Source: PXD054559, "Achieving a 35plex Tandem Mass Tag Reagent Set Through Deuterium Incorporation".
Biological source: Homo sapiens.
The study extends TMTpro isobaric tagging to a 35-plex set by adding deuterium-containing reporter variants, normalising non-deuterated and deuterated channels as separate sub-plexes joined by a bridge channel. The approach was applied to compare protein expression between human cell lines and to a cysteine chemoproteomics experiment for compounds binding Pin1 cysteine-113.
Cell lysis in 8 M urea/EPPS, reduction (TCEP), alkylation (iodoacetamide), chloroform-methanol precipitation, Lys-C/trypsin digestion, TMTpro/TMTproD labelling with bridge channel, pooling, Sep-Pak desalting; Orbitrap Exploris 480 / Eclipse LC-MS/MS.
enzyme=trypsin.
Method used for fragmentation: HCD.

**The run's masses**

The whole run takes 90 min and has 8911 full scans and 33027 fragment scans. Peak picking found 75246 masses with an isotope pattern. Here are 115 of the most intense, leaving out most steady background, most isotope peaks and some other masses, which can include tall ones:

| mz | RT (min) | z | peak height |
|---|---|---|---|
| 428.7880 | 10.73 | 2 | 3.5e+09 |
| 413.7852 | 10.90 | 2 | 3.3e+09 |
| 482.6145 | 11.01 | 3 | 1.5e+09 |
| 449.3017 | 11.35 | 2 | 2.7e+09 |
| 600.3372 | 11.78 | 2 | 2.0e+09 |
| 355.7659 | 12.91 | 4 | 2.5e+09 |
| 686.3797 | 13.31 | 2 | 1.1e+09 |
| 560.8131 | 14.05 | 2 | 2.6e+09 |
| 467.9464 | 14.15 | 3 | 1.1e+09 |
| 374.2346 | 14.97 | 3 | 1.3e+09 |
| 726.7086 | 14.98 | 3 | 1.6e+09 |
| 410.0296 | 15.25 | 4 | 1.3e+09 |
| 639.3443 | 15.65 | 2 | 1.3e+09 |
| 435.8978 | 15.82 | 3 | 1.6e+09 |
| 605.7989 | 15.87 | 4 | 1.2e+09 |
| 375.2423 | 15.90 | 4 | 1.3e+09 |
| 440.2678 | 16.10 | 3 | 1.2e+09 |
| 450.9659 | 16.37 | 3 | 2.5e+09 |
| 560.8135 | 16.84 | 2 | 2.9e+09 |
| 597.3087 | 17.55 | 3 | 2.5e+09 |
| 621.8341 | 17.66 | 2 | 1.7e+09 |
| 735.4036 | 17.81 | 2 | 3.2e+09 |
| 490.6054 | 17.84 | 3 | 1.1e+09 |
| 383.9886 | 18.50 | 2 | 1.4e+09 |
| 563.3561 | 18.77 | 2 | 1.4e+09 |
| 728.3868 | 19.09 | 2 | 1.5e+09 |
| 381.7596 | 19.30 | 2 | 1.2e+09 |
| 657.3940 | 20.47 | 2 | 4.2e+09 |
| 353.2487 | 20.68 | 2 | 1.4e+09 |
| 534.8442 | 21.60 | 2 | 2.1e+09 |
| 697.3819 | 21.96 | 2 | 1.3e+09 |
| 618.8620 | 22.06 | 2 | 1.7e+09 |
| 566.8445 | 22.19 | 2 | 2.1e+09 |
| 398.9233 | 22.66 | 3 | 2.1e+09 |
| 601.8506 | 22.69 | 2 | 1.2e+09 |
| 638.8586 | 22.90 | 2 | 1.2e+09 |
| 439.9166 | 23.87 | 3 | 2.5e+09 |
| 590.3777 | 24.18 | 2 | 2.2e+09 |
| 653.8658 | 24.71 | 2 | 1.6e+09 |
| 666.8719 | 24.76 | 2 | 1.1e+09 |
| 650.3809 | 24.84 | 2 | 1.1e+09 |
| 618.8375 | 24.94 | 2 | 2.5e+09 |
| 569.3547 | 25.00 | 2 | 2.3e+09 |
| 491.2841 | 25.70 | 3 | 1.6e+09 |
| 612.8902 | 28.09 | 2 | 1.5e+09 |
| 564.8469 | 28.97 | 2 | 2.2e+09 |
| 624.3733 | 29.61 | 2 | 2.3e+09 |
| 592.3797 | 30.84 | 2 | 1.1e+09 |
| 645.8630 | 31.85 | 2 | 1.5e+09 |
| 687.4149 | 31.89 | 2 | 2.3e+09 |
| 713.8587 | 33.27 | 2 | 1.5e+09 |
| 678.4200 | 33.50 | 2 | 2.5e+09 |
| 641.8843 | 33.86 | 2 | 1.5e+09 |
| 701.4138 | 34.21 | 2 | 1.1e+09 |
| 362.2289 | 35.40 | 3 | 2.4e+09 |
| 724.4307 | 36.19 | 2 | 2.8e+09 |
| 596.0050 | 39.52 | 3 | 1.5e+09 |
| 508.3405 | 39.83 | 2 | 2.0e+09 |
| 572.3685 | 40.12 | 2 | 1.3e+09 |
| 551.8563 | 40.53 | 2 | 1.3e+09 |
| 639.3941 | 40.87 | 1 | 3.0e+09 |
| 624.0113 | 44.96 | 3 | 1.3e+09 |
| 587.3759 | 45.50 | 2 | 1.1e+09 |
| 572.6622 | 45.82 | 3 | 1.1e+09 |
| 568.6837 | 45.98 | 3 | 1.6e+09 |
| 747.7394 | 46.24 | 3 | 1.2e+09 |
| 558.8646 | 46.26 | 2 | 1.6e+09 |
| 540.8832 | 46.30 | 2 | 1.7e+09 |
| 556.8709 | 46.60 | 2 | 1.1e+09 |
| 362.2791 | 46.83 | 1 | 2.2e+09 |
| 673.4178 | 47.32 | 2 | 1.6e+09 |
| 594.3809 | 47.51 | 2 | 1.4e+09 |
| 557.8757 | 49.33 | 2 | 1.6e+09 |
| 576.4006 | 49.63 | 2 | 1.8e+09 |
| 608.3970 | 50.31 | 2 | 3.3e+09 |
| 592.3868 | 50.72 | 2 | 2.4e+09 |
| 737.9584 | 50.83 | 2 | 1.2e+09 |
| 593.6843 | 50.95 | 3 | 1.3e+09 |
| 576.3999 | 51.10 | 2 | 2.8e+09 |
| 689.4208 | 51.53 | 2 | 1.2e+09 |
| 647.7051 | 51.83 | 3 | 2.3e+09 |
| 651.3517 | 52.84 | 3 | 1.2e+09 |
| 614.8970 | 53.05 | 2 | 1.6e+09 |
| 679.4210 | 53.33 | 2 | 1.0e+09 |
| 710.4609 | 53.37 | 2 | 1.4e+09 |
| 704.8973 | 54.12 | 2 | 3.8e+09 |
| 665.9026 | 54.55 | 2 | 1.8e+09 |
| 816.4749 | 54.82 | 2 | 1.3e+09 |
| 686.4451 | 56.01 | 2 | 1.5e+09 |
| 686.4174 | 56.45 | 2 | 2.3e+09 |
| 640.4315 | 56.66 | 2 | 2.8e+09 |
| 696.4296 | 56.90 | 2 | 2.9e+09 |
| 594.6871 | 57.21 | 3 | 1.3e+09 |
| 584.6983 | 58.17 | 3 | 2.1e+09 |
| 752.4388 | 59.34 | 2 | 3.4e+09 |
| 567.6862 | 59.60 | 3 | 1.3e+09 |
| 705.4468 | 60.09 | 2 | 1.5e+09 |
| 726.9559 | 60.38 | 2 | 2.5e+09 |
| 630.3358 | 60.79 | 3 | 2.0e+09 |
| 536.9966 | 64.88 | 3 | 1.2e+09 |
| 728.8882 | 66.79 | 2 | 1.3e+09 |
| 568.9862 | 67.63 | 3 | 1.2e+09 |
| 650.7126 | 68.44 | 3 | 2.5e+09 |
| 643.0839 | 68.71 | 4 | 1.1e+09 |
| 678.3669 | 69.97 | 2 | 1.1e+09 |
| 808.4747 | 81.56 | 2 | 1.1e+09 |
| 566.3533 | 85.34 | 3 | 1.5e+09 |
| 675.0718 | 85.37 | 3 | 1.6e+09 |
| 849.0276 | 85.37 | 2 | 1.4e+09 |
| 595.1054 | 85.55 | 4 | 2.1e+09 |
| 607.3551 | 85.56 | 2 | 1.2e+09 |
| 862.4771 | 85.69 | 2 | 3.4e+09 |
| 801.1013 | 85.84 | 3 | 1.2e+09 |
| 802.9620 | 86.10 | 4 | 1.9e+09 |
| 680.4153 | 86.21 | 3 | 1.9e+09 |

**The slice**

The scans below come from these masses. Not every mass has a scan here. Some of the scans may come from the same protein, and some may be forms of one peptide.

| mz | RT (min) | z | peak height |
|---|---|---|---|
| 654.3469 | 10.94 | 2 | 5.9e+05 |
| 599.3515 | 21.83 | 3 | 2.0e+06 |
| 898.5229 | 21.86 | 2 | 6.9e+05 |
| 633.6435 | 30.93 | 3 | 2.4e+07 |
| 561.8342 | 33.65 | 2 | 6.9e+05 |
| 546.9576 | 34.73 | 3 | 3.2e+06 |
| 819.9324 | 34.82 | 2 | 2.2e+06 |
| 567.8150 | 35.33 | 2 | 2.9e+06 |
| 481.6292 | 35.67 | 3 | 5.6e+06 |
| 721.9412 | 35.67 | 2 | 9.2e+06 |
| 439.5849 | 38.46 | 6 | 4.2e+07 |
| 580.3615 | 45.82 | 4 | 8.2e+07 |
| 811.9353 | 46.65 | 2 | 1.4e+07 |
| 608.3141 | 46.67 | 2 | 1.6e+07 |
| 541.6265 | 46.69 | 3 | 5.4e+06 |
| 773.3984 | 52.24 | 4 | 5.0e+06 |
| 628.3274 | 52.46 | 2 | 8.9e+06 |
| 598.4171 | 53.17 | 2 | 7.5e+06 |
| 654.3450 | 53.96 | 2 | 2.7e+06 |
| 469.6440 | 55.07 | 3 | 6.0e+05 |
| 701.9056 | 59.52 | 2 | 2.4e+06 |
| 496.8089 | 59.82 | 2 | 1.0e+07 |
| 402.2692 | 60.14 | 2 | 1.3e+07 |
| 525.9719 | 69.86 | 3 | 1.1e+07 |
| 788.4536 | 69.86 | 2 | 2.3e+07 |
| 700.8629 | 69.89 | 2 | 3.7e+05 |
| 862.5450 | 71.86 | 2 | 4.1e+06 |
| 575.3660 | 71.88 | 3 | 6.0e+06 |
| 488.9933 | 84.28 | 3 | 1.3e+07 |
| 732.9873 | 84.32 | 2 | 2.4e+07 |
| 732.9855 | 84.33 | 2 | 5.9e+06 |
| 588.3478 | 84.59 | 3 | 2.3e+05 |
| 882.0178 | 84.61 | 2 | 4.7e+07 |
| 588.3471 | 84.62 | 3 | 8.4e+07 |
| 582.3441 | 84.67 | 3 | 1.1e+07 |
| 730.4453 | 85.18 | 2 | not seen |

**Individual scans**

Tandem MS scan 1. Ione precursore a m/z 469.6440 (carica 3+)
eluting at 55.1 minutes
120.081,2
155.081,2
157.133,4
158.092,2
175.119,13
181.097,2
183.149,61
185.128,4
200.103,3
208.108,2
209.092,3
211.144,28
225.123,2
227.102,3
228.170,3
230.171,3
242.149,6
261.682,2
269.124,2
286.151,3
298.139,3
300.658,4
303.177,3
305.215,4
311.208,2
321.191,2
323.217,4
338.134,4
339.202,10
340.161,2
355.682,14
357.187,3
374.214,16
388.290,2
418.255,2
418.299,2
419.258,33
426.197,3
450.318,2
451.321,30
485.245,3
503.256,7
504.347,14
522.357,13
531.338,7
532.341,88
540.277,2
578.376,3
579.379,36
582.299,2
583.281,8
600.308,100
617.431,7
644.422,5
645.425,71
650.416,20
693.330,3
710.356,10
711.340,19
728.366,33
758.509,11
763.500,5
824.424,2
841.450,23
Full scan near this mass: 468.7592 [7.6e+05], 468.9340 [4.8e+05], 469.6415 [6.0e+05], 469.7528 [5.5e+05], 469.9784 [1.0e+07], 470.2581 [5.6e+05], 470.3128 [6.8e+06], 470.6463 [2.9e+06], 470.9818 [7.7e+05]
Likeliest peptide: [TMTpro]-NLLITPK[TMTpro] [0.45] / [TMTpro]-INLTPLK[TMTpro] [0.05] / anything else [0.50]
Peak annotations under the best match: [(305.22, "intact tag"), (419.26, "b1"), (451.32, "y1"), (504.35, "a2"), (532.34, "b2"), (617.43, "a3"), (645.43, "b3"), (758.51, "b4")]

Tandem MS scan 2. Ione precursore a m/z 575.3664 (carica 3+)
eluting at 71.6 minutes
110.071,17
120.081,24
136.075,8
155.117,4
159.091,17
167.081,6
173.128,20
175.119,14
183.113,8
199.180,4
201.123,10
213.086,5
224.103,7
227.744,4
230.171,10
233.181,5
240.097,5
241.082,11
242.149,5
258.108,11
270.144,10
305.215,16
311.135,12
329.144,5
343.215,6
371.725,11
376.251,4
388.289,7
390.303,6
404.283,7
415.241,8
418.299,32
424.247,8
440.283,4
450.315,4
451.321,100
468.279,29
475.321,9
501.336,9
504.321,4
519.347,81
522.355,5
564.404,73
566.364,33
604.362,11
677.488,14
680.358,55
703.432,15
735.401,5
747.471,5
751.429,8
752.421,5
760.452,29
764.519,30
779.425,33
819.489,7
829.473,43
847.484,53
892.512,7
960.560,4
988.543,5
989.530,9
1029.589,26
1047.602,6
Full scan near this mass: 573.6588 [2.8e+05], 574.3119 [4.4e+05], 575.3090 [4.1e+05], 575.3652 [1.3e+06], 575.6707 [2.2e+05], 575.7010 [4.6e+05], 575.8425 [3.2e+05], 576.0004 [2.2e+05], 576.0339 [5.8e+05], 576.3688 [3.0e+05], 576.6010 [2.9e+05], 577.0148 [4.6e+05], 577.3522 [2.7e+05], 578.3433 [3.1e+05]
Likeliest peptide: [TMTpro]-LTPSGSISLIK[TMTpro] [0.99]
Peak annotations: [(173.13, "internal SI-CO"), (183.11, "internal SI-H2O"), (201.12, "internal SI"), (305.22, "intact tag"), (329.14, "internal PSGS"), (390.30, "a1"), (418.30, "b1"), (451.32, "y1"), (501.34, "b2-H2O"), (519.35, "b2"), (564.40, "y2"), (677.49, "y3"), (703.43, "b4"), (760.45, "b5"), (764.52, "y4"), (819.49, "a6"), (829.47, "b6-H2O"), (847.48, "b6"), (960.56, "b7"), (1029.59, "b8-H2O"), (1047.60, "b8")]

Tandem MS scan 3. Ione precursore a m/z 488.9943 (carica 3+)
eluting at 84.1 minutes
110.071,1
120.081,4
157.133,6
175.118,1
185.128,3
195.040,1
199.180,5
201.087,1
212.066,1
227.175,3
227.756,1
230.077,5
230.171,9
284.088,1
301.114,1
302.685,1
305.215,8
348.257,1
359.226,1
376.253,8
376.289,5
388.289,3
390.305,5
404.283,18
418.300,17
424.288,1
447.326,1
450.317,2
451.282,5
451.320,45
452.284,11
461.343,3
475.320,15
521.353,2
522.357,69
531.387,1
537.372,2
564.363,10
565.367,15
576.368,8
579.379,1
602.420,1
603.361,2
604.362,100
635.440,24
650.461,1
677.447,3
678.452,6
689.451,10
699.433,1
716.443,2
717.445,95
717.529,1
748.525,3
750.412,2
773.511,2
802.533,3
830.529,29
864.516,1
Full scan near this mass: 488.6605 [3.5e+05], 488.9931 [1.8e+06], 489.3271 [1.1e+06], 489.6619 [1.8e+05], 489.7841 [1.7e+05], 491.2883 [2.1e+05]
Likeliest peptide: [TMTpro]-VAELLLAK[TMTpro] [0.99]
Peak annotations: [(157.13, "internal LA-CO"), (185.13, "internal LA"), (199.18, "internal LL-CO"), (201.09, "internal AE"), (227.18, "internal LL"), (305.22, "intact tag"), (376.29, "a1"), (404.28, "b1"), (447.33, "a2"), (451.32, "y1"), (475.32, "b2"), (522.36, "y2"), (576.37, "a3"), (604.36, "b3"), (635.44, "y3"), (689.45, "a4"), (699.43, "b4-H2O"), (717.45, "b4"), (748.53, "y4"), (802.53, "a5"), (830.53, "b5")]

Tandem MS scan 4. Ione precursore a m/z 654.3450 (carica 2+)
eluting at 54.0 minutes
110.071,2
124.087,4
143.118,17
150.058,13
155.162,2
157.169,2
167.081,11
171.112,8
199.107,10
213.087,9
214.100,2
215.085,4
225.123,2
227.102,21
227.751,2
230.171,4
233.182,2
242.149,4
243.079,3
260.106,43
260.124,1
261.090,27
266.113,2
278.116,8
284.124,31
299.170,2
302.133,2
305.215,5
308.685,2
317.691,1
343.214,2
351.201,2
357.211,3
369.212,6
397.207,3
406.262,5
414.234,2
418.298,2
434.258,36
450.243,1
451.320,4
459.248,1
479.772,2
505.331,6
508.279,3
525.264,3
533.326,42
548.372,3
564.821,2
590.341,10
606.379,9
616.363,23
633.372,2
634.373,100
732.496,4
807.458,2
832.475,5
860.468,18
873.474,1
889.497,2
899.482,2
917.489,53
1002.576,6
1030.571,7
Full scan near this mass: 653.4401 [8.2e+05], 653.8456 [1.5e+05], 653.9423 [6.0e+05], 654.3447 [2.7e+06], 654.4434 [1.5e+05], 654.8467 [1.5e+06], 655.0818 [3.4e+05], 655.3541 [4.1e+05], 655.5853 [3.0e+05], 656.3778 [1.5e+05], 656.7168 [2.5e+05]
Likeliest peptide: [TMTpro]-EVTPEGLQM [0.99]
Peak annotations: [(143.12, "internal GL-CO"), (150.06, "y1"), (171.11, "internal GL"), (199.11, "internal TP"), (227.10, "internal PE"), (242.15, "internal LQ"), (260.11, "y2-H2O"), (261.09, "y2-NH3"), (266.11, "internal PEG-H2O"), (278.12, "y2"), (284.12, "internal PEG"), (299.17, "internal GLQ"), (305.22, "intact tag"), (397.21, "internal PEGL"), (406.26, "a1"), (434.26, "b1"), (505.33, "a2"), (525.26, "internal PEGLQ"), (533.33, "b2"), (606.38, "a3"), (616.36, "b3-H2O"), (634.37, "b3"), (832.48, "a5"), (860.47, "b5"), (889.50, "a6"), (899.48, "b6-H2O"), (917.49, "b6"), (1002.58, "a7"), (1030.57, "b7")]

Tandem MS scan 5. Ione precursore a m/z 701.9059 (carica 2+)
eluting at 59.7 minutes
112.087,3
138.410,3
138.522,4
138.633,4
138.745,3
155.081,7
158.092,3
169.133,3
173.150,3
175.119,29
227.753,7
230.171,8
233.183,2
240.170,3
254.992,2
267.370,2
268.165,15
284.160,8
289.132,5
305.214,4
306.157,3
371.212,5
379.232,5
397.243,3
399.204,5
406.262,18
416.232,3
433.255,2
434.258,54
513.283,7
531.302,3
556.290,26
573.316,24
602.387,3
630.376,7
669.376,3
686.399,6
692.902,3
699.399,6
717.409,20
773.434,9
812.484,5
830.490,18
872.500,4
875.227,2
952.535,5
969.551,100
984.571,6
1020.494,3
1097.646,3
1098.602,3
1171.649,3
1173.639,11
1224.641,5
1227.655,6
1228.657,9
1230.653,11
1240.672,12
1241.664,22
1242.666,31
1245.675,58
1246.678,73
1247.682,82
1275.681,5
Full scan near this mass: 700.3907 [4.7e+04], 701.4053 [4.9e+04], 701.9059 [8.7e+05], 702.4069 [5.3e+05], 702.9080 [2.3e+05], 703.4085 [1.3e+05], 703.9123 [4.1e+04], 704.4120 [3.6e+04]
Likeliest peptide: [TMTpro]-EPVSLPGIMR [0.99]
Peak annotations: [(112.09, "imm. R-NH3"), (155.08, "internal PG"), (158.09, "y1-NH3"), (175.12, "y1"), (268.17, "internal LPG"), (284.16, "internal PVS"), (289.13, "y2-NH3"), (305.21, "intact tag"), (306.16, "y2"), (397.24, "internal PVSL"), (399.20, "internal PGIM"), (406.26, "a1"), (434.26, "b1"), (531.30, "b2"), (556.29, "y5-NH3"), (573.32, "y5"), (602.39, "a3"), (630.38, "b3"), (669.38, "y6-NH3"), (686.40, "y6"), (692.90, "prec-H2O++"), (699.40, "b4-H2O"), (717.41, "b4"), (773.43, "y7"), (812.48, "b5-H2O"), (830.49, "b5"), (872.50, "y8"), (952.54, "y9-NH3"), (969.55, "y9"), (984.57, "b7"), (1097.65, "b8")]

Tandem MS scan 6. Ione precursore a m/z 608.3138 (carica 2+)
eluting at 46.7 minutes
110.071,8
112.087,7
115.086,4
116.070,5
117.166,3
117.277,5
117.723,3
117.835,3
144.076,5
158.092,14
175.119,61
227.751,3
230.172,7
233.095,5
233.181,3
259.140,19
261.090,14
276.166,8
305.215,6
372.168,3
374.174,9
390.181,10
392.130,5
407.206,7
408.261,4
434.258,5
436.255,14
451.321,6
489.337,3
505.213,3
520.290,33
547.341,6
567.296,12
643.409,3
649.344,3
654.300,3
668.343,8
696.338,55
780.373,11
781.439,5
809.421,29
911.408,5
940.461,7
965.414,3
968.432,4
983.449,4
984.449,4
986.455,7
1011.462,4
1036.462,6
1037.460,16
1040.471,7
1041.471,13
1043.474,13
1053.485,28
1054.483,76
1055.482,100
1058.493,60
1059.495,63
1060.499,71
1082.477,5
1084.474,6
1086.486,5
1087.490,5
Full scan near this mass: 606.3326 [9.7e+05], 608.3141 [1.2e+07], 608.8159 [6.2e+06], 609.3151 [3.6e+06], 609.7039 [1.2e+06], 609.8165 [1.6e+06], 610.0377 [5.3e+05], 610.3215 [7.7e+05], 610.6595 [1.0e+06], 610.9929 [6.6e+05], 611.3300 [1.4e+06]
Likeliest peptide: [TMTpro]-MMEIMTR [0.99]
Peak annotations: [(112.09, "imm. R-NH3"), (158.09, "y1-NH3"), (175.12, "y1"), (259.14, "y2-NH3"), (276.17, "y2"), (305.22, "intact tag"), (374.17, "internal MEI"), (390.18, "y3-NH3"), (407.21, "y3"), (408.26, "a1"), (436.26, "b1"), (505.21, "internal MEIM"), (520.29, "y4"), (567.30, "b2"), (668.34, "a3"), (696.34, "b3"), (780.37, "y6"), (809.42, "b4"), (940.46, "b5")]

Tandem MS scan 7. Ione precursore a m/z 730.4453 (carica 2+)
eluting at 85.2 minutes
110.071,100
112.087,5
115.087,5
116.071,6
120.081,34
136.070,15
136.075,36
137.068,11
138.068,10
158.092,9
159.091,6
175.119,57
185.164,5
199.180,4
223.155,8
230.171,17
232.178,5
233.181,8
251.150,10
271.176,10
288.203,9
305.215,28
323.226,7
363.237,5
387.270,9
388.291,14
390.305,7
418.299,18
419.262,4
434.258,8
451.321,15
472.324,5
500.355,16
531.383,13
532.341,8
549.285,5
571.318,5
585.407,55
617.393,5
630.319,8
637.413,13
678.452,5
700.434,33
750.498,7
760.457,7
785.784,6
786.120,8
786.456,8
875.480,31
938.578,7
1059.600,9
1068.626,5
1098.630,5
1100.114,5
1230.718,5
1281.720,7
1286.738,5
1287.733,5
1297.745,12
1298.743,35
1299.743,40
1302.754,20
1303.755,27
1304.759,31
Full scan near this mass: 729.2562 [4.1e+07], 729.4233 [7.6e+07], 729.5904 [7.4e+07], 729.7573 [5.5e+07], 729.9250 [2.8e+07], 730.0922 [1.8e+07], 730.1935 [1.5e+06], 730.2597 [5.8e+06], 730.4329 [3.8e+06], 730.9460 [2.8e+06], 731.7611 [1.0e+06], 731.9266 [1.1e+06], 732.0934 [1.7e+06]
Likeliest peptide: [TMTpro]-GGLIDDIALIR [0.99]
Peak annotations: [(112.09, "imm. R-NH3"), (158.09, "y1-NH3"), (175.12, "y1"), (271.18, "y2-NH3"), (288.20, "y2"), (305.22, "intact tag"), (472.32, "y4"), (532.34, "b3"), (585.41, "y5"), (700.43, "y6"), (760.46, "b5"), (875.48, "b6"), (1059.60, "b8")]

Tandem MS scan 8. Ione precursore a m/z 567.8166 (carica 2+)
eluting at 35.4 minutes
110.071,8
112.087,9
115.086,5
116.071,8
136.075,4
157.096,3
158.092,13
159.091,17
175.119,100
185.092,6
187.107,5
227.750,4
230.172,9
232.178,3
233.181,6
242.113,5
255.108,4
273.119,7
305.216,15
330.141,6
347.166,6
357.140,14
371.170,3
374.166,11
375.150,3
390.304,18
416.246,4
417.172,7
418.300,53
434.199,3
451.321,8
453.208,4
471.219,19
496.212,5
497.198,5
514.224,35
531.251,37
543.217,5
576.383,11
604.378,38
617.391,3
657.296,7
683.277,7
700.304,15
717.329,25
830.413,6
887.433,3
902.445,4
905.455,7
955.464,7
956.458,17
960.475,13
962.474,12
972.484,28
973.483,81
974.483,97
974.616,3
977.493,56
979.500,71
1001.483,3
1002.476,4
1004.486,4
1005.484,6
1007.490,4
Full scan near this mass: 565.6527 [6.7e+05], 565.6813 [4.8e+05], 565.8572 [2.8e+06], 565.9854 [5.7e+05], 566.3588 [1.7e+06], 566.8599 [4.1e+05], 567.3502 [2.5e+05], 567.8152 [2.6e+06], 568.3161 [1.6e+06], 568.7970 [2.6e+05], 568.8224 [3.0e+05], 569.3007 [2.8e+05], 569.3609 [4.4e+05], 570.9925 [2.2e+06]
Likeliest peptide: [TMTpro]-LWPSGDR [0.99]
Peak annotations: [(112.09, "imm. R-NH3"), (158.09, "y1-NH3"), (159.09, "imm. W"), (175.12, "y1"), (242.11, "internal PSG"), (273.12, "y2-NH3"), (305.22, "intact tag"), (330.14, "y3-NH3"), (347.17, "y3"), (357.14, "internal PSGD"), (371.17, "internal WPS"), (390.30, "a1"), (417.17, "y4-NH3"), (418.30, "b1"), (434.20, "y4"), (514.22, "y5-NH3"), (531.25, "y5"), (576.38, "a2"), (604.38, "b2"), (700.30, "y6-NH3"), (717.33, "y6")]

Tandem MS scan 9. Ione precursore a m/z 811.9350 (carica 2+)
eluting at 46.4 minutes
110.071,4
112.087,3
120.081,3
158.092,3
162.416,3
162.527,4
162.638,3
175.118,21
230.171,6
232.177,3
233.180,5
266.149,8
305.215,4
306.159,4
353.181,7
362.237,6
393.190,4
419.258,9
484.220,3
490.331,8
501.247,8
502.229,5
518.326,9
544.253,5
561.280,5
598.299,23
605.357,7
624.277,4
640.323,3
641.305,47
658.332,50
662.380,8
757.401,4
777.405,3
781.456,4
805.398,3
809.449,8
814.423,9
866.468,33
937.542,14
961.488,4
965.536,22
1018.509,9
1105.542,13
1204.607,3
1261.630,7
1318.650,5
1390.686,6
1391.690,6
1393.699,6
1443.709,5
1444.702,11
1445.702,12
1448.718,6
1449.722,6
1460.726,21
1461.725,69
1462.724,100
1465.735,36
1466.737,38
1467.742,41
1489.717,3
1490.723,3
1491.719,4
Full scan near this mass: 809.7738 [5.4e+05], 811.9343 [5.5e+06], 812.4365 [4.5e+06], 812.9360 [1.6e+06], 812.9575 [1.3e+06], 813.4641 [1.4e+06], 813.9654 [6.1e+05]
Likeliest peptide: [TMTpro]-GGVSGFGVPPASMR [0.99]
Peak annotations: [(112.09, "imm. R-NH3"), (120.08, "imm. F"), (158.09, "y1-NH3"), (175.12, "y1"), (266.15, "internal PPA"), (305.22, "intact tag"), (306.16, "y2"), (353.18, "internal PPAS"), (362.24, "b1"), (393.19, "y3"), (419.26, "b2"), (484.22, "internal PPASM"), (490.33, "a3"), (501.25, "y10-NH3++"), (518.33, "b3"), (544.25, "y5-NH3"), (561.28, "y5"), (605.36, "b4"), (640.32, "y6-H2O"), (641.31, "y6-NH3"), (658.33, "y6"), (662.38, "b5"), (757.40, "y7"), (781.46, "a6"), (809.45, "b6"), (814.42, "y8"), (866.47, "b7"), (937.54, "a8"), (961.49, "y9"), (965.54, "b8"), (1018.51, "y10"), (1105.54, "y11"), (1204.61, "y12"), (1261.63, "y13")]

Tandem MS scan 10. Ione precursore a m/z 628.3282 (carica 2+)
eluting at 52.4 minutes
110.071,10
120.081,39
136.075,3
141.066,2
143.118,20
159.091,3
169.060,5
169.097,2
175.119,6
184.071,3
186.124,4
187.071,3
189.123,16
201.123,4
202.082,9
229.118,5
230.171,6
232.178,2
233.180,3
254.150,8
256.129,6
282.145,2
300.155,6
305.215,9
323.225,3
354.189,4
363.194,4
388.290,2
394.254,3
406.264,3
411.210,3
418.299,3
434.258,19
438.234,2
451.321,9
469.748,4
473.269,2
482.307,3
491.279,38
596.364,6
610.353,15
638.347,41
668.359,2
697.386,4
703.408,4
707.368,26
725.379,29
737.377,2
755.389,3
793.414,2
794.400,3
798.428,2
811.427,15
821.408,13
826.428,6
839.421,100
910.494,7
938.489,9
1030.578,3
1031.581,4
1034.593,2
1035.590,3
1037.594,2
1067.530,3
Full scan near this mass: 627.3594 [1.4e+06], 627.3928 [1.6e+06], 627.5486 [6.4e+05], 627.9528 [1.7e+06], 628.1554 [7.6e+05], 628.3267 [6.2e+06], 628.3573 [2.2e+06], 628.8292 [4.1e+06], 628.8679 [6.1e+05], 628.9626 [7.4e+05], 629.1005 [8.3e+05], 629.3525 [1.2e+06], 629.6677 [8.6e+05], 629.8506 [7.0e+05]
Likeliest peptide: [TMTpro]-EGFSNVEGI [0.99]
Peak annotations: [(120.08, "imm. F"), (169.06, "internal EG-H2O"), (184.07, "internal SN-H2O"), (187.07, "internal EG"), (189.12, "y2"), (201.12, "internal VE-CO"), (202.08, "internal SN"), (229.12, "internal VE"), (300.16, "y3-H2O"), (305.22, "intact tag"), (406.26, "a1"), (434.26, "b1"), (473.27, "b2-H2O"), (491.28, "b2"), (610.35, "a3"), (638.35, "b3"), (697.39, "a4"), (707.37, "b4-H2O"), (725.38, "b4"), (811.43, "a5"), (821.41, "b5-H2O"), (839.42, "b5"), (910.49, "a6"), (938.49, "b6"), (1067.53, "b7")]

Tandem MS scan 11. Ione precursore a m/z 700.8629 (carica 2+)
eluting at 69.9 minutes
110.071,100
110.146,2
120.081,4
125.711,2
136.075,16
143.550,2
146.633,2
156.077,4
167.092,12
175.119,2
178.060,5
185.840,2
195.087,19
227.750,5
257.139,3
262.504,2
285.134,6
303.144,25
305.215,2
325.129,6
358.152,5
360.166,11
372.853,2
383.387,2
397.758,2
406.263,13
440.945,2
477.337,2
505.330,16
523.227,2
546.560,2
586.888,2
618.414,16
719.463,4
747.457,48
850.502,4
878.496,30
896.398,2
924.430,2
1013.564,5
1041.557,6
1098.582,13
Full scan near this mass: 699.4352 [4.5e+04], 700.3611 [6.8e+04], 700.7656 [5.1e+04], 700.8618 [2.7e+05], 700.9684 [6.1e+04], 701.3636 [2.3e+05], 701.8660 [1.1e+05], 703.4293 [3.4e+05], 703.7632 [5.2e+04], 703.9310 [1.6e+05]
Likeliest peptide: [TMTpro]-TVLEMYGHF [0.99]
Peak annotations: [(110.07, "imm. H"), (120.08, "imm. F"), (136.08, "imm. Y"), (167.09, "internal GH-CO"), (195.09, "internal GH"), (285.13, "y2-H2O"), (303.14, "y2"), (305.22, "intact tag"), (358.15, "internal YGH"), (360.17, "y3"), (406.26, "b1"), (477.34, "a2"), (505.33, "b2"), (523.23, "y4"), (618.41, "b3"), (719.46, "a4"), (747.46, "b4"), (850.50, "a5"), (878.50, "b5"), (896.40, "y7"), (1013.56, "a6"), (1041.56, "b6"), (1098.58, "b7")]

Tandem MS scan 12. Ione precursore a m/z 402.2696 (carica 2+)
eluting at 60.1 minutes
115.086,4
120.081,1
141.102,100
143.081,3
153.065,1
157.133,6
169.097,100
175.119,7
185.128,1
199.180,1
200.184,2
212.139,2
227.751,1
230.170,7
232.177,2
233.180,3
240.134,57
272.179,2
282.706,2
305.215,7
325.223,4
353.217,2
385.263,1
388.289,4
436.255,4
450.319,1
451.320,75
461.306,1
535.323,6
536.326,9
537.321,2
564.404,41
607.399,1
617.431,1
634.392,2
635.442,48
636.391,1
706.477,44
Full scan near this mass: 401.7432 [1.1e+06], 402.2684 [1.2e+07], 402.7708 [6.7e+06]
Likeliest peptide: unknown

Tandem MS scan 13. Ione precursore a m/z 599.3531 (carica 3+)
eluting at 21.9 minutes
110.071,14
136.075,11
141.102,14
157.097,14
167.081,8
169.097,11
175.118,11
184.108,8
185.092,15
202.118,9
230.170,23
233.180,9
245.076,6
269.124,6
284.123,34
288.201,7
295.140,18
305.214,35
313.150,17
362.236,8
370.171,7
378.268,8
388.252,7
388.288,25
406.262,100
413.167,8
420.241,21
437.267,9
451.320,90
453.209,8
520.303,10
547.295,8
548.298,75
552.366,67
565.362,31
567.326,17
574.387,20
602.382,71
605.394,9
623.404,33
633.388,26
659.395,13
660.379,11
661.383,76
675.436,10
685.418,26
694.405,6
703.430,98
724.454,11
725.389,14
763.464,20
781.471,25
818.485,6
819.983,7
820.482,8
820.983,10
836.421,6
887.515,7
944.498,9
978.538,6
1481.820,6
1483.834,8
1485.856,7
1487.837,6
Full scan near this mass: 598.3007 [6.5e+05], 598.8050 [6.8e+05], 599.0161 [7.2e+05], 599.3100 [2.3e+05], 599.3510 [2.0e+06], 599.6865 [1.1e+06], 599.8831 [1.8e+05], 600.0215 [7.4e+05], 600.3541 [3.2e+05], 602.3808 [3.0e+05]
Likeliest peptide: [TMTpro]-TPVTPSQGTATK[TMTpro] [0.99]
Peak annotations: [(157.10, "internal PS-CO"), (167.08, "internal PS-H2O"), (185.09, "internal PS"), (295.14, "internal PSQ-H2O"), (305.21, "intact tag"), (313.15, "internal PSQ"), (370.17, "internal PSQG"), (378.27, "a1"), (406.26, "b1"), (451.32, "y1"), (552.37, "y2"), (574.39, "a3"), (602.38, "b3"), (605.39, "y3-H2O"), (623.40, "y3"), (675.44, "a4"), (685.42, "b4-H2O"), (703.43, "b4"), (724.45, "y4"), (763.46, "y5-H2O"), (781.47, "y5"), (887.52, "b6")]

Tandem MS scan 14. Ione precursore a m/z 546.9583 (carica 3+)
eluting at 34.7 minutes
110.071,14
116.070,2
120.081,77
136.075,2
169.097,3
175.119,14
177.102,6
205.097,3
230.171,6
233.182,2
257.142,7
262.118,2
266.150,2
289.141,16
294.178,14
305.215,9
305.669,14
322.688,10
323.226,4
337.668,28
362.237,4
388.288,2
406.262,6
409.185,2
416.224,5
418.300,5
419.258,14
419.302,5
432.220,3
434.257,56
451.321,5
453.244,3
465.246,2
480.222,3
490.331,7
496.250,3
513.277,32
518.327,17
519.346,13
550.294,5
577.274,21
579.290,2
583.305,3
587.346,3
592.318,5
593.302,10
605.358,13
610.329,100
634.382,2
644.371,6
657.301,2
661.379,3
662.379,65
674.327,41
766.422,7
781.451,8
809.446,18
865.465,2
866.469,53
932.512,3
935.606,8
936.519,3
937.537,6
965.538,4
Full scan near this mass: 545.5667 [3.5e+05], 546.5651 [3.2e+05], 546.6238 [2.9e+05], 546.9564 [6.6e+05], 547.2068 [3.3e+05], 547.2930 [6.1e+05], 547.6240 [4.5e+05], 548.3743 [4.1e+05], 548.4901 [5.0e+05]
Against scan 9, this peptide measures about 16.00 Da heavier. Shared peaks include that scan's b2, b3, b4, b5, b6, b7, b8 and y1. Shifted by that mass: scan 9's y3 to 409.19, y5 to 577.27, y6 to 674.33.
Likeliest peptide: [TMTpro]-GGVSGFGVPPASM[Oxidation]R [0.99]
Peak annotations: [(120.08, "imm. F"), (169.10, "internal PA"), (175.12, "y1"), (205.10, "y3++"), (257.14, "y5-CH4SO++"), (262.12, "internal GFG"), (266.15, "internal PPA"), (289.14, "y5++"), (305.22, "intact tag"), (305.67, "y6-CH4SO++"), (337.67, "y6++"), (362.24, "b1"), (409.19, "y3"), (416.22, "y4-CH4SO"), (419.26, "b2"), (480.22, "y4"), (490.33, "a3"), (513.28, "y5-CH4SO"), (518.33, "b3"), (577.27, "y5"), (587.35, "b4-H2O"), (605.36, "b4"), (610.33, "y6-CH4SO"), (634.38, "a5"), (644.37, "b5-H2O"), (657.30, "y6-NH3"), (662.38, "b5"), (674.33, "y6"), (766.42, "y8-CH4SO"), (781.45, "a6"), (809.45, "b6"), (866.47, "b7"), (937.54, "a8"), (965.54, "b8")]

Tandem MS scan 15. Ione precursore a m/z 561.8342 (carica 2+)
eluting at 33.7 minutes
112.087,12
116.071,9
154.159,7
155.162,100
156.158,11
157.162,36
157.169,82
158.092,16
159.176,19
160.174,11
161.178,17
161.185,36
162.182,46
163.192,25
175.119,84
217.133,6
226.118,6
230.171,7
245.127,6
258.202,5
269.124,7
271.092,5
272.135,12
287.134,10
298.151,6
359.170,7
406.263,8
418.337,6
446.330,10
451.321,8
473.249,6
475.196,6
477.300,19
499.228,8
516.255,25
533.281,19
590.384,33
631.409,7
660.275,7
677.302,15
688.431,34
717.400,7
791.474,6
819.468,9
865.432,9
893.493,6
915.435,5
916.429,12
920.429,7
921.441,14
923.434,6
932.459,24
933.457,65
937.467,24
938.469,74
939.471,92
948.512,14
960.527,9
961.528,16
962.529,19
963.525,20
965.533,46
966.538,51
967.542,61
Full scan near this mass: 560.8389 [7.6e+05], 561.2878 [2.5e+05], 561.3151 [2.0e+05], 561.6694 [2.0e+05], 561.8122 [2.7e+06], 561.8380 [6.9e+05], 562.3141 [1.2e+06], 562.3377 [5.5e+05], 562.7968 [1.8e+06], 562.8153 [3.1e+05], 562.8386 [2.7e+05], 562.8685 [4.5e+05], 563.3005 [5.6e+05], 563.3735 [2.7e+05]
Likeliest peptide: [TMTpro]-TALPFNR [0.90]
Peak annotations: [(112.09, "imm. R-NH3"), (158.09, "y1-NH3"), (175.12, "y1"), (272.14, "y2-NH3"), (406.26, "b1"), (477.30, "b2"), (516.26, "y4-NH3"), (533.28, "y4"), (590.38, "b3"), (717.40, "y6")]

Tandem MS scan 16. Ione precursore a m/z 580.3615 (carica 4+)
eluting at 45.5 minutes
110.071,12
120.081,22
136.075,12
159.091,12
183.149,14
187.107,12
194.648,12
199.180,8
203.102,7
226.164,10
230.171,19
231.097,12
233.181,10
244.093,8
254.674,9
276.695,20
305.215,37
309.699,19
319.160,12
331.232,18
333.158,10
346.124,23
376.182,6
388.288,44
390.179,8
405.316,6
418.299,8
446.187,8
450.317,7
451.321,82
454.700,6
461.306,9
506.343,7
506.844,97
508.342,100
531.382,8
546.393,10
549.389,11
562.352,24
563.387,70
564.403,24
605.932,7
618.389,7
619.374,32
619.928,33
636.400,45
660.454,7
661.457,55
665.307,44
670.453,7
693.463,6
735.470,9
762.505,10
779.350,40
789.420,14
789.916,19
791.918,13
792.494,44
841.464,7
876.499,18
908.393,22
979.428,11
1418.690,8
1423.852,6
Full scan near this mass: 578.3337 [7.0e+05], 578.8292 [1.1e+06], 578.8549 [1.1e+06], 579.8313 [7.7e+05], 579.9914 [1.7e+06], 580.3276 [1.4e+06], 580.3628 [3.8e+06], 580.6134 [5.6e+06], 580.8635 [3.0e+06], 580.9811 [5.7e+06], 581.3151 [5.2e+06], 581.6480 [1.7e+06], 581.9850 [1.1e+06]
Likeliest peptide: [TMTpro]-KFK[TMTpro]LITEDVQGK[TMTpro] [0.80] / K[TMTpro]FK[TMTpro]LITEDVQGK[TMTpro] [0.20]
Peak annotations under the best match: [(120.08, "imm. F"), (203.10, "internal TE-CO"), (226.16, "y1++"), (231.10, "internal TE"), (254.67, "y2++"), (305.22, "intact tag"), (346.12, "internal TED"), (405.32, "a1"), (451.32, "y1"), (506.84, "b3++"), (508.34, "y2"), (546.39, "internal K[TMTpro]L"), (563.39, "b4++"), (618.39, "y3-H2O"), (619.37, "y3-NH3"), (619.93, "b5++"), (636.40, "y3"), (670.45, "b6++"), (693.46, "internal FK[TMTpro]L"), (735.47, "y4"), (792.49, "b8++")]

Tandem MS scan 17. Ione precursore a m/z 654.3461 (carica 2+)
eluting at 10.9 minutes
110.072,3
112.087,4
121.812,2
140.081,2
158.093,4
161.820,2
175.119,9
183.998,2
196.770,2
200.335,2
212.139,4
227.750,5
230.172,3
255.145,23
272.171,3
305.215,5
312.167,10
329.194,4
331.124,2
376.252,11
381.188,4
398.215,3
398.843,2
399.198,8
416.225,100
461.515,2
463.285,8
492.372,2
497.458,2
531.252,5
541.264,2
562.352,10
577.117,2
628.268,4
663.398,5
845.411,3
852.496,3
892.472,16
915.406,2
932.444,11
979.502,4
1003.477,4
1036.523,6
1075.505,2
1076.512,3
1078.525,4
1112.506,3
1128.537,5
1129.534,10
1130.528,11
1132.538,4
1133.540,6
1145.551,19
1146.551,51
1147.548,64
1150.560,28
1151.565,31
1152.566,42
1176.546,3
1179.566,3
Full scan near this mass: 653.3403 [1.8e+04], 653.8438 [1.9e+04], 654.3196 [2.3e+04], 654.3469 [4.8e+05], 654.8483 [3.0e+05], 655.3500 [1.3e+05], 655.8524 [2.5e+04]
Likeliest peptide: [TMTpro]-ASVTNDSGPR [0.99]
Peak annotations: [(112.09, "imm. R-NH3"), (158.09, "y1-NH3"), (175.12, "y1"), (255.15, "y2-NH3"), (272.17, "y2"), (305.22, "intact tag"), (312.17, "y3-NH3"), (329.19, "y3"), (331.12, "internal TND"), (376.25, "b1"), (398.22, "y4-H2O"), (399.20, "y4-NH3"), (416.23, "y4"), (463.29, "b2"), (531.25, "y5"), (562.35, "b3"), (628.27, "y6-NH3"), (663.40, "b4"), (845.41, "y8"), (892.47, "b6"), (932.44, "y9"), (979.50, "b7"), (1036.52, "b8")]

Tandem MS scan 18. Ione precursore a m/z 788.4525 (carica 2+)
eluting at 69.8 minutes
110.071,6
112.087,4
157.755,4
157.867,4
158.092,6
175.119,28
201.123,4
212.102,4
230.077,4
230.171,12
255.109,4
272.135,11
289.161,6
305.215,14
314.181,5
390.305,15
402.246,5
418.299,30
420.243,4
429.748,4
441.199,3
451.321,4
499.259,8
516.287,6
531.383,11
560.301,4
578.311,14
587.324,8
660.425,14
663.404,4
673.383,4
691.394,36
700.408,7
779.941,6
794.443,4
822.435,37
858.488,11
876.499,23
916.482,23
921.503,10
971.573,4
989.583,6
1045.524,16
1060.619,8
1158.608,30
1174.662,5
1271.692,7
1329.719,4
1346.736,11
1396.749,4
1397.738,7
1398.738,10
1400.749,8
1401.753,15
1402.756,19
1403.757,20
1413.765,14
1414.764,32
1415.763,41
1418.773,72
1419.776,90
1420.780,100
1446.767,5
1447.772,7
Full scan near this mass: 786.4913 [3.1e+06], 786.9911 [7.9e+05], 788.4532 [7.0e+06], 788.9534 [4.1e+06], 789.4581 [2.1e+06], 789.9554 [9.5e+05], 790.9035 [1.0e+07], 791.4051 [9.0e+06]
Likeliest peptide: [TMTpro]-LLEESIANLNR [0.99]
Peak annotations: [(112.09, "imm. R-NH3"), (158.09, "y1-NH3"), (175.12, "y1"), (272.14, "y2-NH3"), (289.16, "y2"), (305.22, "intact tag"), (390.31, "a1"), (402.25, "y3"), (418.30, "b1"), (499.26, "y4-NH3"), (516.29, "y4"), (531.38, "b2"), (587.32, "y5"), (660.43, "b3"), (700.41, "y6"), (779.94, "prec-NH3++"), (858.49, "b5-H2O"), (876.50, "b5"), (916.48, "y8"), (971.57, "b6-H2O"), (989.58, "b6"), (1045.52, "y9"), (1060.62, "b7"), (1158.61, "y10"), (1174.66, "b8")]

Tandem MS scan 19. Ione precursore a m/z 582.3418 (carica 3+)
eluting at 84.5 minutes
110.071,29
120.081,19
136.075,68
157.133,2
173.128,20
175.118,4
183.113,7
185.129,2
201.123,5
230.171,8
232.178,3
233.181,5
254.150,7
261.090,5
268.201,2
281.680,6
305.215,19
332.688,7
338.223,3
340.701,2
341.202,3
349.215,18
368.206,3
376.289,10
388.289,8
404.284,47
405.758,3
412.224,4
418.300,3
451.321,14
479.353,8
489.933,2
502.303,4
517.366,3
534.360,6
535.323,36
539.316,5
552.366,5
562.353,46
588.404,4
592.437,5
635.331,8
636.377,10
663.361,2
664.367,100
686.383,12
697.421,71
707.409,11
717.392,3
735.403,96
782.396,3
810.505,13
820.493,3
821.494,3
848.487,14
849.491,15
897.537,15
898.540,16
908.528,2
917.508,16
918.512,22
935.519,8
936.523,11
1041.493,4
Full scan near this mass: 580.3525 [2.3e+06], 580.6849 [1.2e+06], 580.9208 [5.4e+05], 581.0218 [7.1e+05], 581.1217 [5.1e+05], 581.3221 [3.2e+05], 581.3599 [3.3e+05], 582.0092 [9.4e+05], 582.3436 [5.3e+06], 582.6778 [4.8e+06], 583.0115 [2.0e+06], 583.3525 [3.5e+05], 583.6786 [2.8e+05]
Likeliest peptide: [TMTpro]-VMEALSLYT[Dehydrated]K[TMTpro] [0.75] / anything else [0.25]
Peak annotations: [(136.08, "imm. Y"), (157.13, "internal AL-CO"), (173.13, "internal LS-CO"), (183.11, "internal LS-H2O"), (185.13, "internal AL"), (201.12, "internal LS"), (261.09, "internal ME"), (305.22, "intact tag"), (340.70, "y3-NH3++"), (349.22, "y3++"), (376.29, "a1"), (404.28, "b1"), (405.76, "y4++"), (451.32, "y1"), (534.36, "y2"), (535.32, "b2"), (636.38, "a3"), (664.37, "b3"), (697.42, "y3"), (707.41, "a4"), (717.39, "b4-H2O"), (735.40, "b4"), (810.51, "y4"), (820.49, "a5"), (848.49, "b5"), (849.49, "b5 isotope"), (897.54, "y5"), (898.54, "y5 isotope"), (917.51, "b6-H2O"), (935.52, "b6")]

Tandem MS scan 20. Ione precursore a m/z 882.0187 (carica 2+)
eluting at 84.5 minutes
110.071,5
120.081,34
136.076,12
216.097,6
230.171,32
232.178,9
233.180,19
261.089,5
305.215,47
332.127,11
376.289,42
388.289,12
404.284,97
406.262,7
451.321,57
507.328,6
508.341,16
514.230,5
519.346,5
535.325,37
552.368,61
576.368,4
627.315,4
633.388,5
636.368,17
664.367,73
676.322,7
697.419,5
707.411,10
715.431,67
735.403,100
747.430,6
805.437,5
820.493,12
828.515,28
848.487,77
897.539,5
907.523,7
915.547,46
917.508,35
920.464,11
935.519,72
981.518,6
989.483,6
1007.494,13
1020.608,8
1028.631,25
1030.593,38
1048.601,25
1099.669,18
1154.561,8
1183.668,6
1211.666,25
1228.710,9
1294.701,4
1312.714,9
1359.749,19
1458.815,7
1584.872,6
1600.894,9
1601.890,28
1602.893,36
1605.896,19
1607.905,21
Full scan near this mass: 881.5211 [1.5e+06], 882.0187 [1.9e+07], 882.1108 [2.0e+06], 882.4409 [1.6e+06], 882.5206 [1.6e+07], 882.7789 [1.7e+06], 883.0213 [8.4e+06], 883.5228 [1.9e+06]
Likeliest peptide: [TMTpro]-VMEALSLYTK[TMTpro] [0.99]
Peak annotations: [(136.08, "imm. Y"), (261.09, "internal ME"), (305.22, "intact tag"), (332.13, "internal MEA"), (376.29, "a1"), (404.28, "b1"), (451.32, "y1"), (507.33, "a2"), (535.33, "b2"), (552.37, "y2"), (636.37, "a3"), (664.37, "b3"), (697.42, "y3-H2O"), (707.41, "a4"), (715.43, "y3"), (735.40, "b4"), (820.49, "a5"), (828.52, "y4"), (848.49, "b5"), (897.54, "y5-H2O"), (907.52, "a6"), (915.55, "y5"), (917.51, "b6-H2O"), (935.52, "b6"), (1020.61, "a7"), (1028.63, "y6"), (1030.59, "b7-H2O"), (1048.60, "b7"), (1099.67, "y7"), (1183.67, "a8"), (1211.67, "b8"), (1228.71, "y8"), (1294.70, "b9-H2O"), (1312.71, "b9"), (1359.75, "y9")]

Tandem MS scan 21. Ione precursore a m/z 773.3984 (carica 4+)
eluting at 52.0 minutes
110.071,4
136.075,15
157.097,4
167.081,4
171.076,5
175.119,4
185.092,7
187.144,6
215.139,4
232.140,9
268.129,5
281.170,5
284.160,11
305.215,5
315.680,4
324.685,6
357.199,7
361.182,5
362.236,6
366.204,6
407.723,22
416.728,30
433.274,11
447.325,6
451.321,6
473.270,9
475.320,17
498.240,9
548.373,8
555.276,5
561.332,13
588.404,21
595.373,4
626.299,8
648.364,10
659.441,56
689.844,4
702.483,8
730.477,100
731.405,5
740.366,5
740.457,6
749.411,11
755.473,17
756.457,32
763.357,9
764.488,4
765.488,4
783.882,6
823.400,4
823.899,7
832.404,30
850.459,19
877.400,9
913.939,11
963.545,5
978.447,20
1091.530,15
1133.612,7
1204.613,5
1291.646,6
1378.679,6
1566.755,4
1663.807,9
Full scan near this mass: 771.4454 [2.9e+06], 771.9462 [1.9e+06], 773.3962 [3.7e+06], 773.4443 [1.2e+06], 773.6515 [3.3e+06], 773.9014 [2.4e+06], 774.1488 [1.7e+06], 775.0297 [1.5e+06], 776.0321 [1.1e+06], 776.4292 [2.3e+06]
Likeliest peptide: [TMTpro]-QQSTTLSTLYPSTSSLLTNHQHEGR [0.99]
Peak annotations: [(110.07, "imm. H"), (136.08, "imm. Y"), (175.12, "y1"), (232.14, "y2"), (305.22, "intact tag"), (361.18, "y3"), (433.27, "b1"), (498.24, "y4"), (555.28, "y15+++"), (561.33, "b2"), (626.30, "y5"), (648.36, "b3"), (689.84, "y12++"), (731.41, "b4-H2O"), (740.37, "y13++"), (749.41, "b4"), (763.36, "y6"), (783.88, "y14++"), (823.40, "y15-H2O++"), (823.90, "y15-NH3++"), (832.40, "y15++"), (850.46, "b5"), (877.40, "y7"), (913.94, "y16++"), (963.55, "b6"), (978.45, "y8"), (1091.53, "y9"), (1133.61, "b8-H2O"), (1204.61, "y10"), (1291.65, "y11"), (1378.68, "y12"), (1566.76, "y14"), (1663.81, "y15")]

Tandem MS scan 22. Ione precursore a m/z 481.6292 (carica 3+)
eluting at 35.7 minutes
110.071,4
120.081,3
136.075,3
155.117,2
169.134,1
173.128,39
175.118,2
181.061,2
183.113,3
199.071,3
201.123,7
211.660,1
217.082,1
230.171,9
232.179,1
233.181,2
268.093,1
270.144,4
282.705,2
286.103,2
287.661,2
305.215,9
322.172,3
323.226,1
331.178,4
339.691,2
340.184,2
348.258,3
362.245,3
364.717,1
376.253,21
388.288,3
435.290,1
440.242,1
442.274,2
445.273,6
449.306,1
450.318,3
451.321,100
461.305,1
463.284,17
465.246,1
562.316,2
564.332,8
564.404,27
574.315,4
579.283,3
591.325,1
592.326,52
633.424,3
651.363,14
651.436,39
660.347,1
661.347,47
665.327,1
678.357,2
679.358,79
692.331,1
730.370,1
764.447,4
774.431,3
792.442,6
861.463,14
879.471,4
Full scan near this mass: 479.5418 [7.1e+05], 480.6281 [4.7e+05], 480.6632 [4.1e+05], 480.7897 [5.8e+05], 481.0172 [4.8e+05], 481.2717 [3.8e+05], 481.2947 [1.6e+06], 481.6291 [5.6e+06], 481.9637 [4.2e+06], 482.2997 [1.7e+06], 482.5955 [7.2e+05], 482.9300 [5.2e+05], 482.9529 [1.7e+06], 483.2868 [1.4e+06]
Likeliest peptide: [TMTpro]-ASESISLK[TMTpro] [0.99]
Peak annotations: [(173.13, "internal SI-CO"), (183.11, "internal SI-H2O"), (199.07, "internal SE-H2O"), (201.12, "internal SI"), (217.08, "internal SE"), (282.71, "y2++"), (305.22, "intact tag"), (348.26, "a1"), (376.25, "b1"), (435.29, "a2"), (445.27, "b2-H2O"), (451.32, "y1"), (463.28, "b2"), (564.33, "a3"), (564.40, "y2"), (574.32, "b3-H2O"), (592.33, "b3"), (633.42, "y3-H2O"), (651.36, "a4"), (651.44, "y3"), (661.35, "b4-H2O"), (679.36, "b4"), (764.45, "a5"), (774.43, "b5-H2O"), (792.44, "b5"), (861.46, "b6-H2O"), (879.47, "b6")]

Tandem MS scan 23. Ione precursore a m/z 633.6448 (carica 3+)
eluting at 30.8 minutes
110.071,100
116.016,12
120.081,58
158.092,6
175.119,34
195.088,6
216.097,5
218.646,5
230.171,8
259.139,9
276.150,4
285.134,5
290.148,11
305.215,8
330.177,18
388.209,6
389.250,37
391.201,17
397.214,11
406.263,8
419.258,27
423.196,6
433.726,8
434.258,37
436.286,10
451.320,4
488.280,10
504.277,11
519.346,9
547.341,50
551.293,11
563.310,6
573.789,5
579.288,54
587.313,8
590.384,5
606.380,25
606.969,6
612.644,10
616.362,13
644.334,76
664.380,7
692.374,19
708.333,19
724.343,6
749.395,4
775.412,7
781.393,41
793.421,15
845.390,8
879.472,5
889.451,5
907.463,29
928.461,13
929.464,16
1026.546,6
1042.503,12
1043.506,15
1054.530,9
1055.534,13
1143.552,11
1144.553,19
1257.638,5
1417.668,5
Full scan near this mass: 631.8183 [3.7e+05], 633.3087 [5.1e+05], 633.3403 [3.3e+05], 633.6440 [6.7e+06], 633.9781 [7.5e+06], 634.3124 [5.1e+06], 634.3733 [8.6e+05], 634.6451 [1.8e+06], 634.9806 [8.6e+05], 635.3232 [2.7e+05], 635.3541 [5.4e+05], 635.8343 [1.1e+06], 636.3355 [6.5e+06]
Likeliest peptide: [TMTpro]-NC[Carbamidomethyl]LTNFHGM[Oxidation]DLTR [0.99]
Peak annotations: [(110.07, "imm. H"), (120.08, "imm. F"), (158.09, "y1-NH3"), (175.12, "y1"), (195.09, "internal HG"), (216.10, "internal TN"), (259.14, "y2-NH3"), (285.13, "internal FH"), (305.22, "intact tag"), (389.25, "y3"), (391.20, "y7-CH4SO++"), (419.26, "b1"), (423.20, "y7++"), (504.28, "y4"), (551.29, "a2"), (579.29, "b2"), (587.31, "y5-CH4SO"), (644.33, "y6-CH4SO"), (664.38, "a3"), (692.37, "b3"), (708.33, "y6"), (775.41, "b4-H2O"), (781.39, "y7-CH4SO"), (793.42, "b4"), (845.39, "y7"), (879.47, "a5"), (889.45, "b5-H2O"), (907.46, "b5"), (928.46, "y8-CH4SO"), (1042.50, "y9-CH4SO"), (1043.51, "y9-CH4SO isotope"), (1054.53, "b6"), (1143.55, "y10-CH4SO")]

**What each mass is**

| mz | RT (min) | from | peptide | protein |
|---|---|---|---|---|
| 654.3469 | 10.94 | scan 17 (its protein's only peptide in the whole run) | [TMTpro]-ASVTNDSGPR | ELP4 (or a close relative) (rests on one peptide) |
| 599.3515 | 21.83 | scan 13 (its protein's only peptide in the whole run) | [TMTpro]-TPVTPSQGTATK[TMTpro] | STK33 (rests on one peptide) |
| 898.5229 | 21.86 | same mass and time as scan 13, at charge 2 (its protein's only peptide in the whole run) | [TMTpro]-TPVTPSQGTATK[TMTpro] | STK33 (rests on one peptide) |
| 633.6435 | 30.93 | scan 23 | [TMTpro]-NC[Carbamidomethyl]LTNFHGM[Oxidation]DLTR | RPS3A |
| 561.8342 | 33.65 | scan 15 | [TMTpro]-TALPFNR | LMO7 |
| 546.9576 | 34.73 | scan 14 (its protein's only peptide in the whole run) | [TMTpro]-GGVSGFGVPPASM[Oxidation]R | DERL1 (rests on one peptide) |
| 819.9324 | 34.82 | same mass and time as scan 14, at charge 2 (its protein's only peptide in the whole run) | [TMTpro]-GGVSGFGVPPASM[Oxidation]R | DERL1 (rests on one peptide) |
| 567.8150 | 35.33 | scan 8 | [TMTpro]-LWPSGDR | PAICS |
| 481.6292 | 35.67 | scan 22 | [TMTpro]-ASESISLK[TMTpro] | LMO7 |
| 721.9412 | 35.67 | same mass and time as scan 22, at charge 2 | [TMTpro]-ASESISLK[TMTpro] | LMO7 |
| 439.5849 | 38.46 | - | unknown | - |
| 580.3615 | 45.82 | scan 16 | [TMTpro]-KFK[TMTpro]LITEDVQGK[TMTpro] (site uncertain) | RPS3A |
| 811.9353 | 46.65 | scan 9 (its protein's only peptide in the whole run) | [TMTpro]-GGVSGFGVPPASMR | DERL1 (rests on one peptide) |
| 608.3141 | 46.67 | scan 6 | [TMTpro]-MMEIMTR | RPS3A |
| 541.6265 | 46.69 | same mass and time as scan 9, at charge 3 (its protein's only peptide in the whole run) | [TMTpro]-GGVSGFGVPPASMR | DERL1 (rests on one peptide) |
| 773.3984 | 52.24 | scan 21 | [TMTpro]-QQSTTLSTLYPSTSSLLTNHQHEGR | STAM |
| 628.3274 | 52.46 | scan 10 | [TMTpro]-EGFSNVEGI | AFG2B |
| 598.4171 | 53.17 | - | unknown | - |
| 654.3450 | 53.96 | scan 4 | [TMTpro]-EVTPEGLQM | PAICS |
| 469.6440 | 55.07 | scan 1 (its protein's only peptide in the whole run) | [TMTpro]-NLLITPK[TMTpro] (only a guess) | STAB2, if the peptide is right (rests on one peptide) |
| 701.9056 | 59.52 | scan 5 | [TMTpro]-EPVSLPGIMR | LMO7 |
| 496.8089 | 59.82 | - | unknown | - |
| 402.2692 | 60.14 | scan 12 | unknown | - |
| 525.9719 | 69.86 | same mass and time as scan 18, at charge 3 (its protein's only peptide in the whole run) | [TMTpro]-LLEESIANLNR | NR3C1 (rests on one peptide) |
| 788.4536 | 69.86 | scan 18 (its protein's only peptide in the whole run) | [TMTpro]-LLEESIANLNR | NR3C1 (rests on one peptide) |
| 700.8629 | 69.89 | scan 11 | [TMTpro]-TVLEMYGHF | PPIP5K2 |
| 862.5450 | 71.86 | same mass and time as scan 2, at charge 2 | [TMTpro]-LTPSGSISLIK[TMTpro] | PPIP5K2 |
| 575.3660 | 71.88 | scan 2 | [TMTpro]-LTPSGSISLIK[TMTpro] | PPIP5K2 |
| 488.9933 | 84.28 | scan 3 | [TMTpro]-VAELLLAK[TMTpro] | QNG1 |
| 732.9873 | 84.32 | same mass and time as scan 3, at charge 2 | [TMTpro]-VAELLLAK[TMTpro] | QNG1 |
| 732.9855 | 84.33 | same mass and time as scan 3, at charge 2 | [TMTpro]-VAELLLAK[TMTpro] | QNG1 |
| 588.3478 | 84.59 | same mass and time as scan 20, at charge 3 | [TMTpro]-VMEALSLYTK[TMTpro] | STAM |
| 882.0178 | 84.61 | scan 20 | [TMTpro]-VMEALSLYTK[TMTpro] | STAM |
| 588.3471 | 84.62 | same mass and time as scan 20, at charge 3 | [TMTpro]-VMEALSLYTK[TMTpro] | STAM |
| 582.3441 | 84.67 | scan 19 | [TMTpro]-VMEALSLYT[Dehydrated]K[TMTpro] (uncertain) | STAM, if the peptide is right |
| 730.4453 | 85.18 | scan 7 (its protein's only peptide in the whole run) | [TMTpro]-GGLIDDIALIR | KCTD9 (rests on one peptide) |

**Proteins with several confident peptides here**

- Scans 2 and 11: 2 peptides of Inositol hexakisphosphate and diphosphoinositol-pentakisphosphate kinase 2 (PPIP5K2, O43314). These scans cover residues 464-472 and 641-651 of its 1243 residues.
- Scans 4 and 8: 2 peptides of Bifunctional phosphoribosylaminoimidazole carboxylase/phosphoribosylaminoimidazole succinocarboxamide synthetase (PAICS, P22234). These scans cover residues 216-222 and 236-244 of its 425 residues.
- Scans 5, 15 and 22: 3 peptides of LIM domain only protein 7 (LMO7, Q8WWI1). These scans cover residues 306-312, 1184-1191 and 1497-1506 of its 1683 residues.
- Scans 6, 16 and 23: 3 peptides of Small ribosomal subunit protein eS1 (RPS3A, P61247). These scans cover residues 83-107 and 168-174 of its 264 residues.
- Scans 20 and 21: 2 peptides of Signal transducing adapter molecule 1 (STAM, Q92783). These scans cover residues 189-213 and 364-373 of its 540 residues. Scan 19 may belong here too.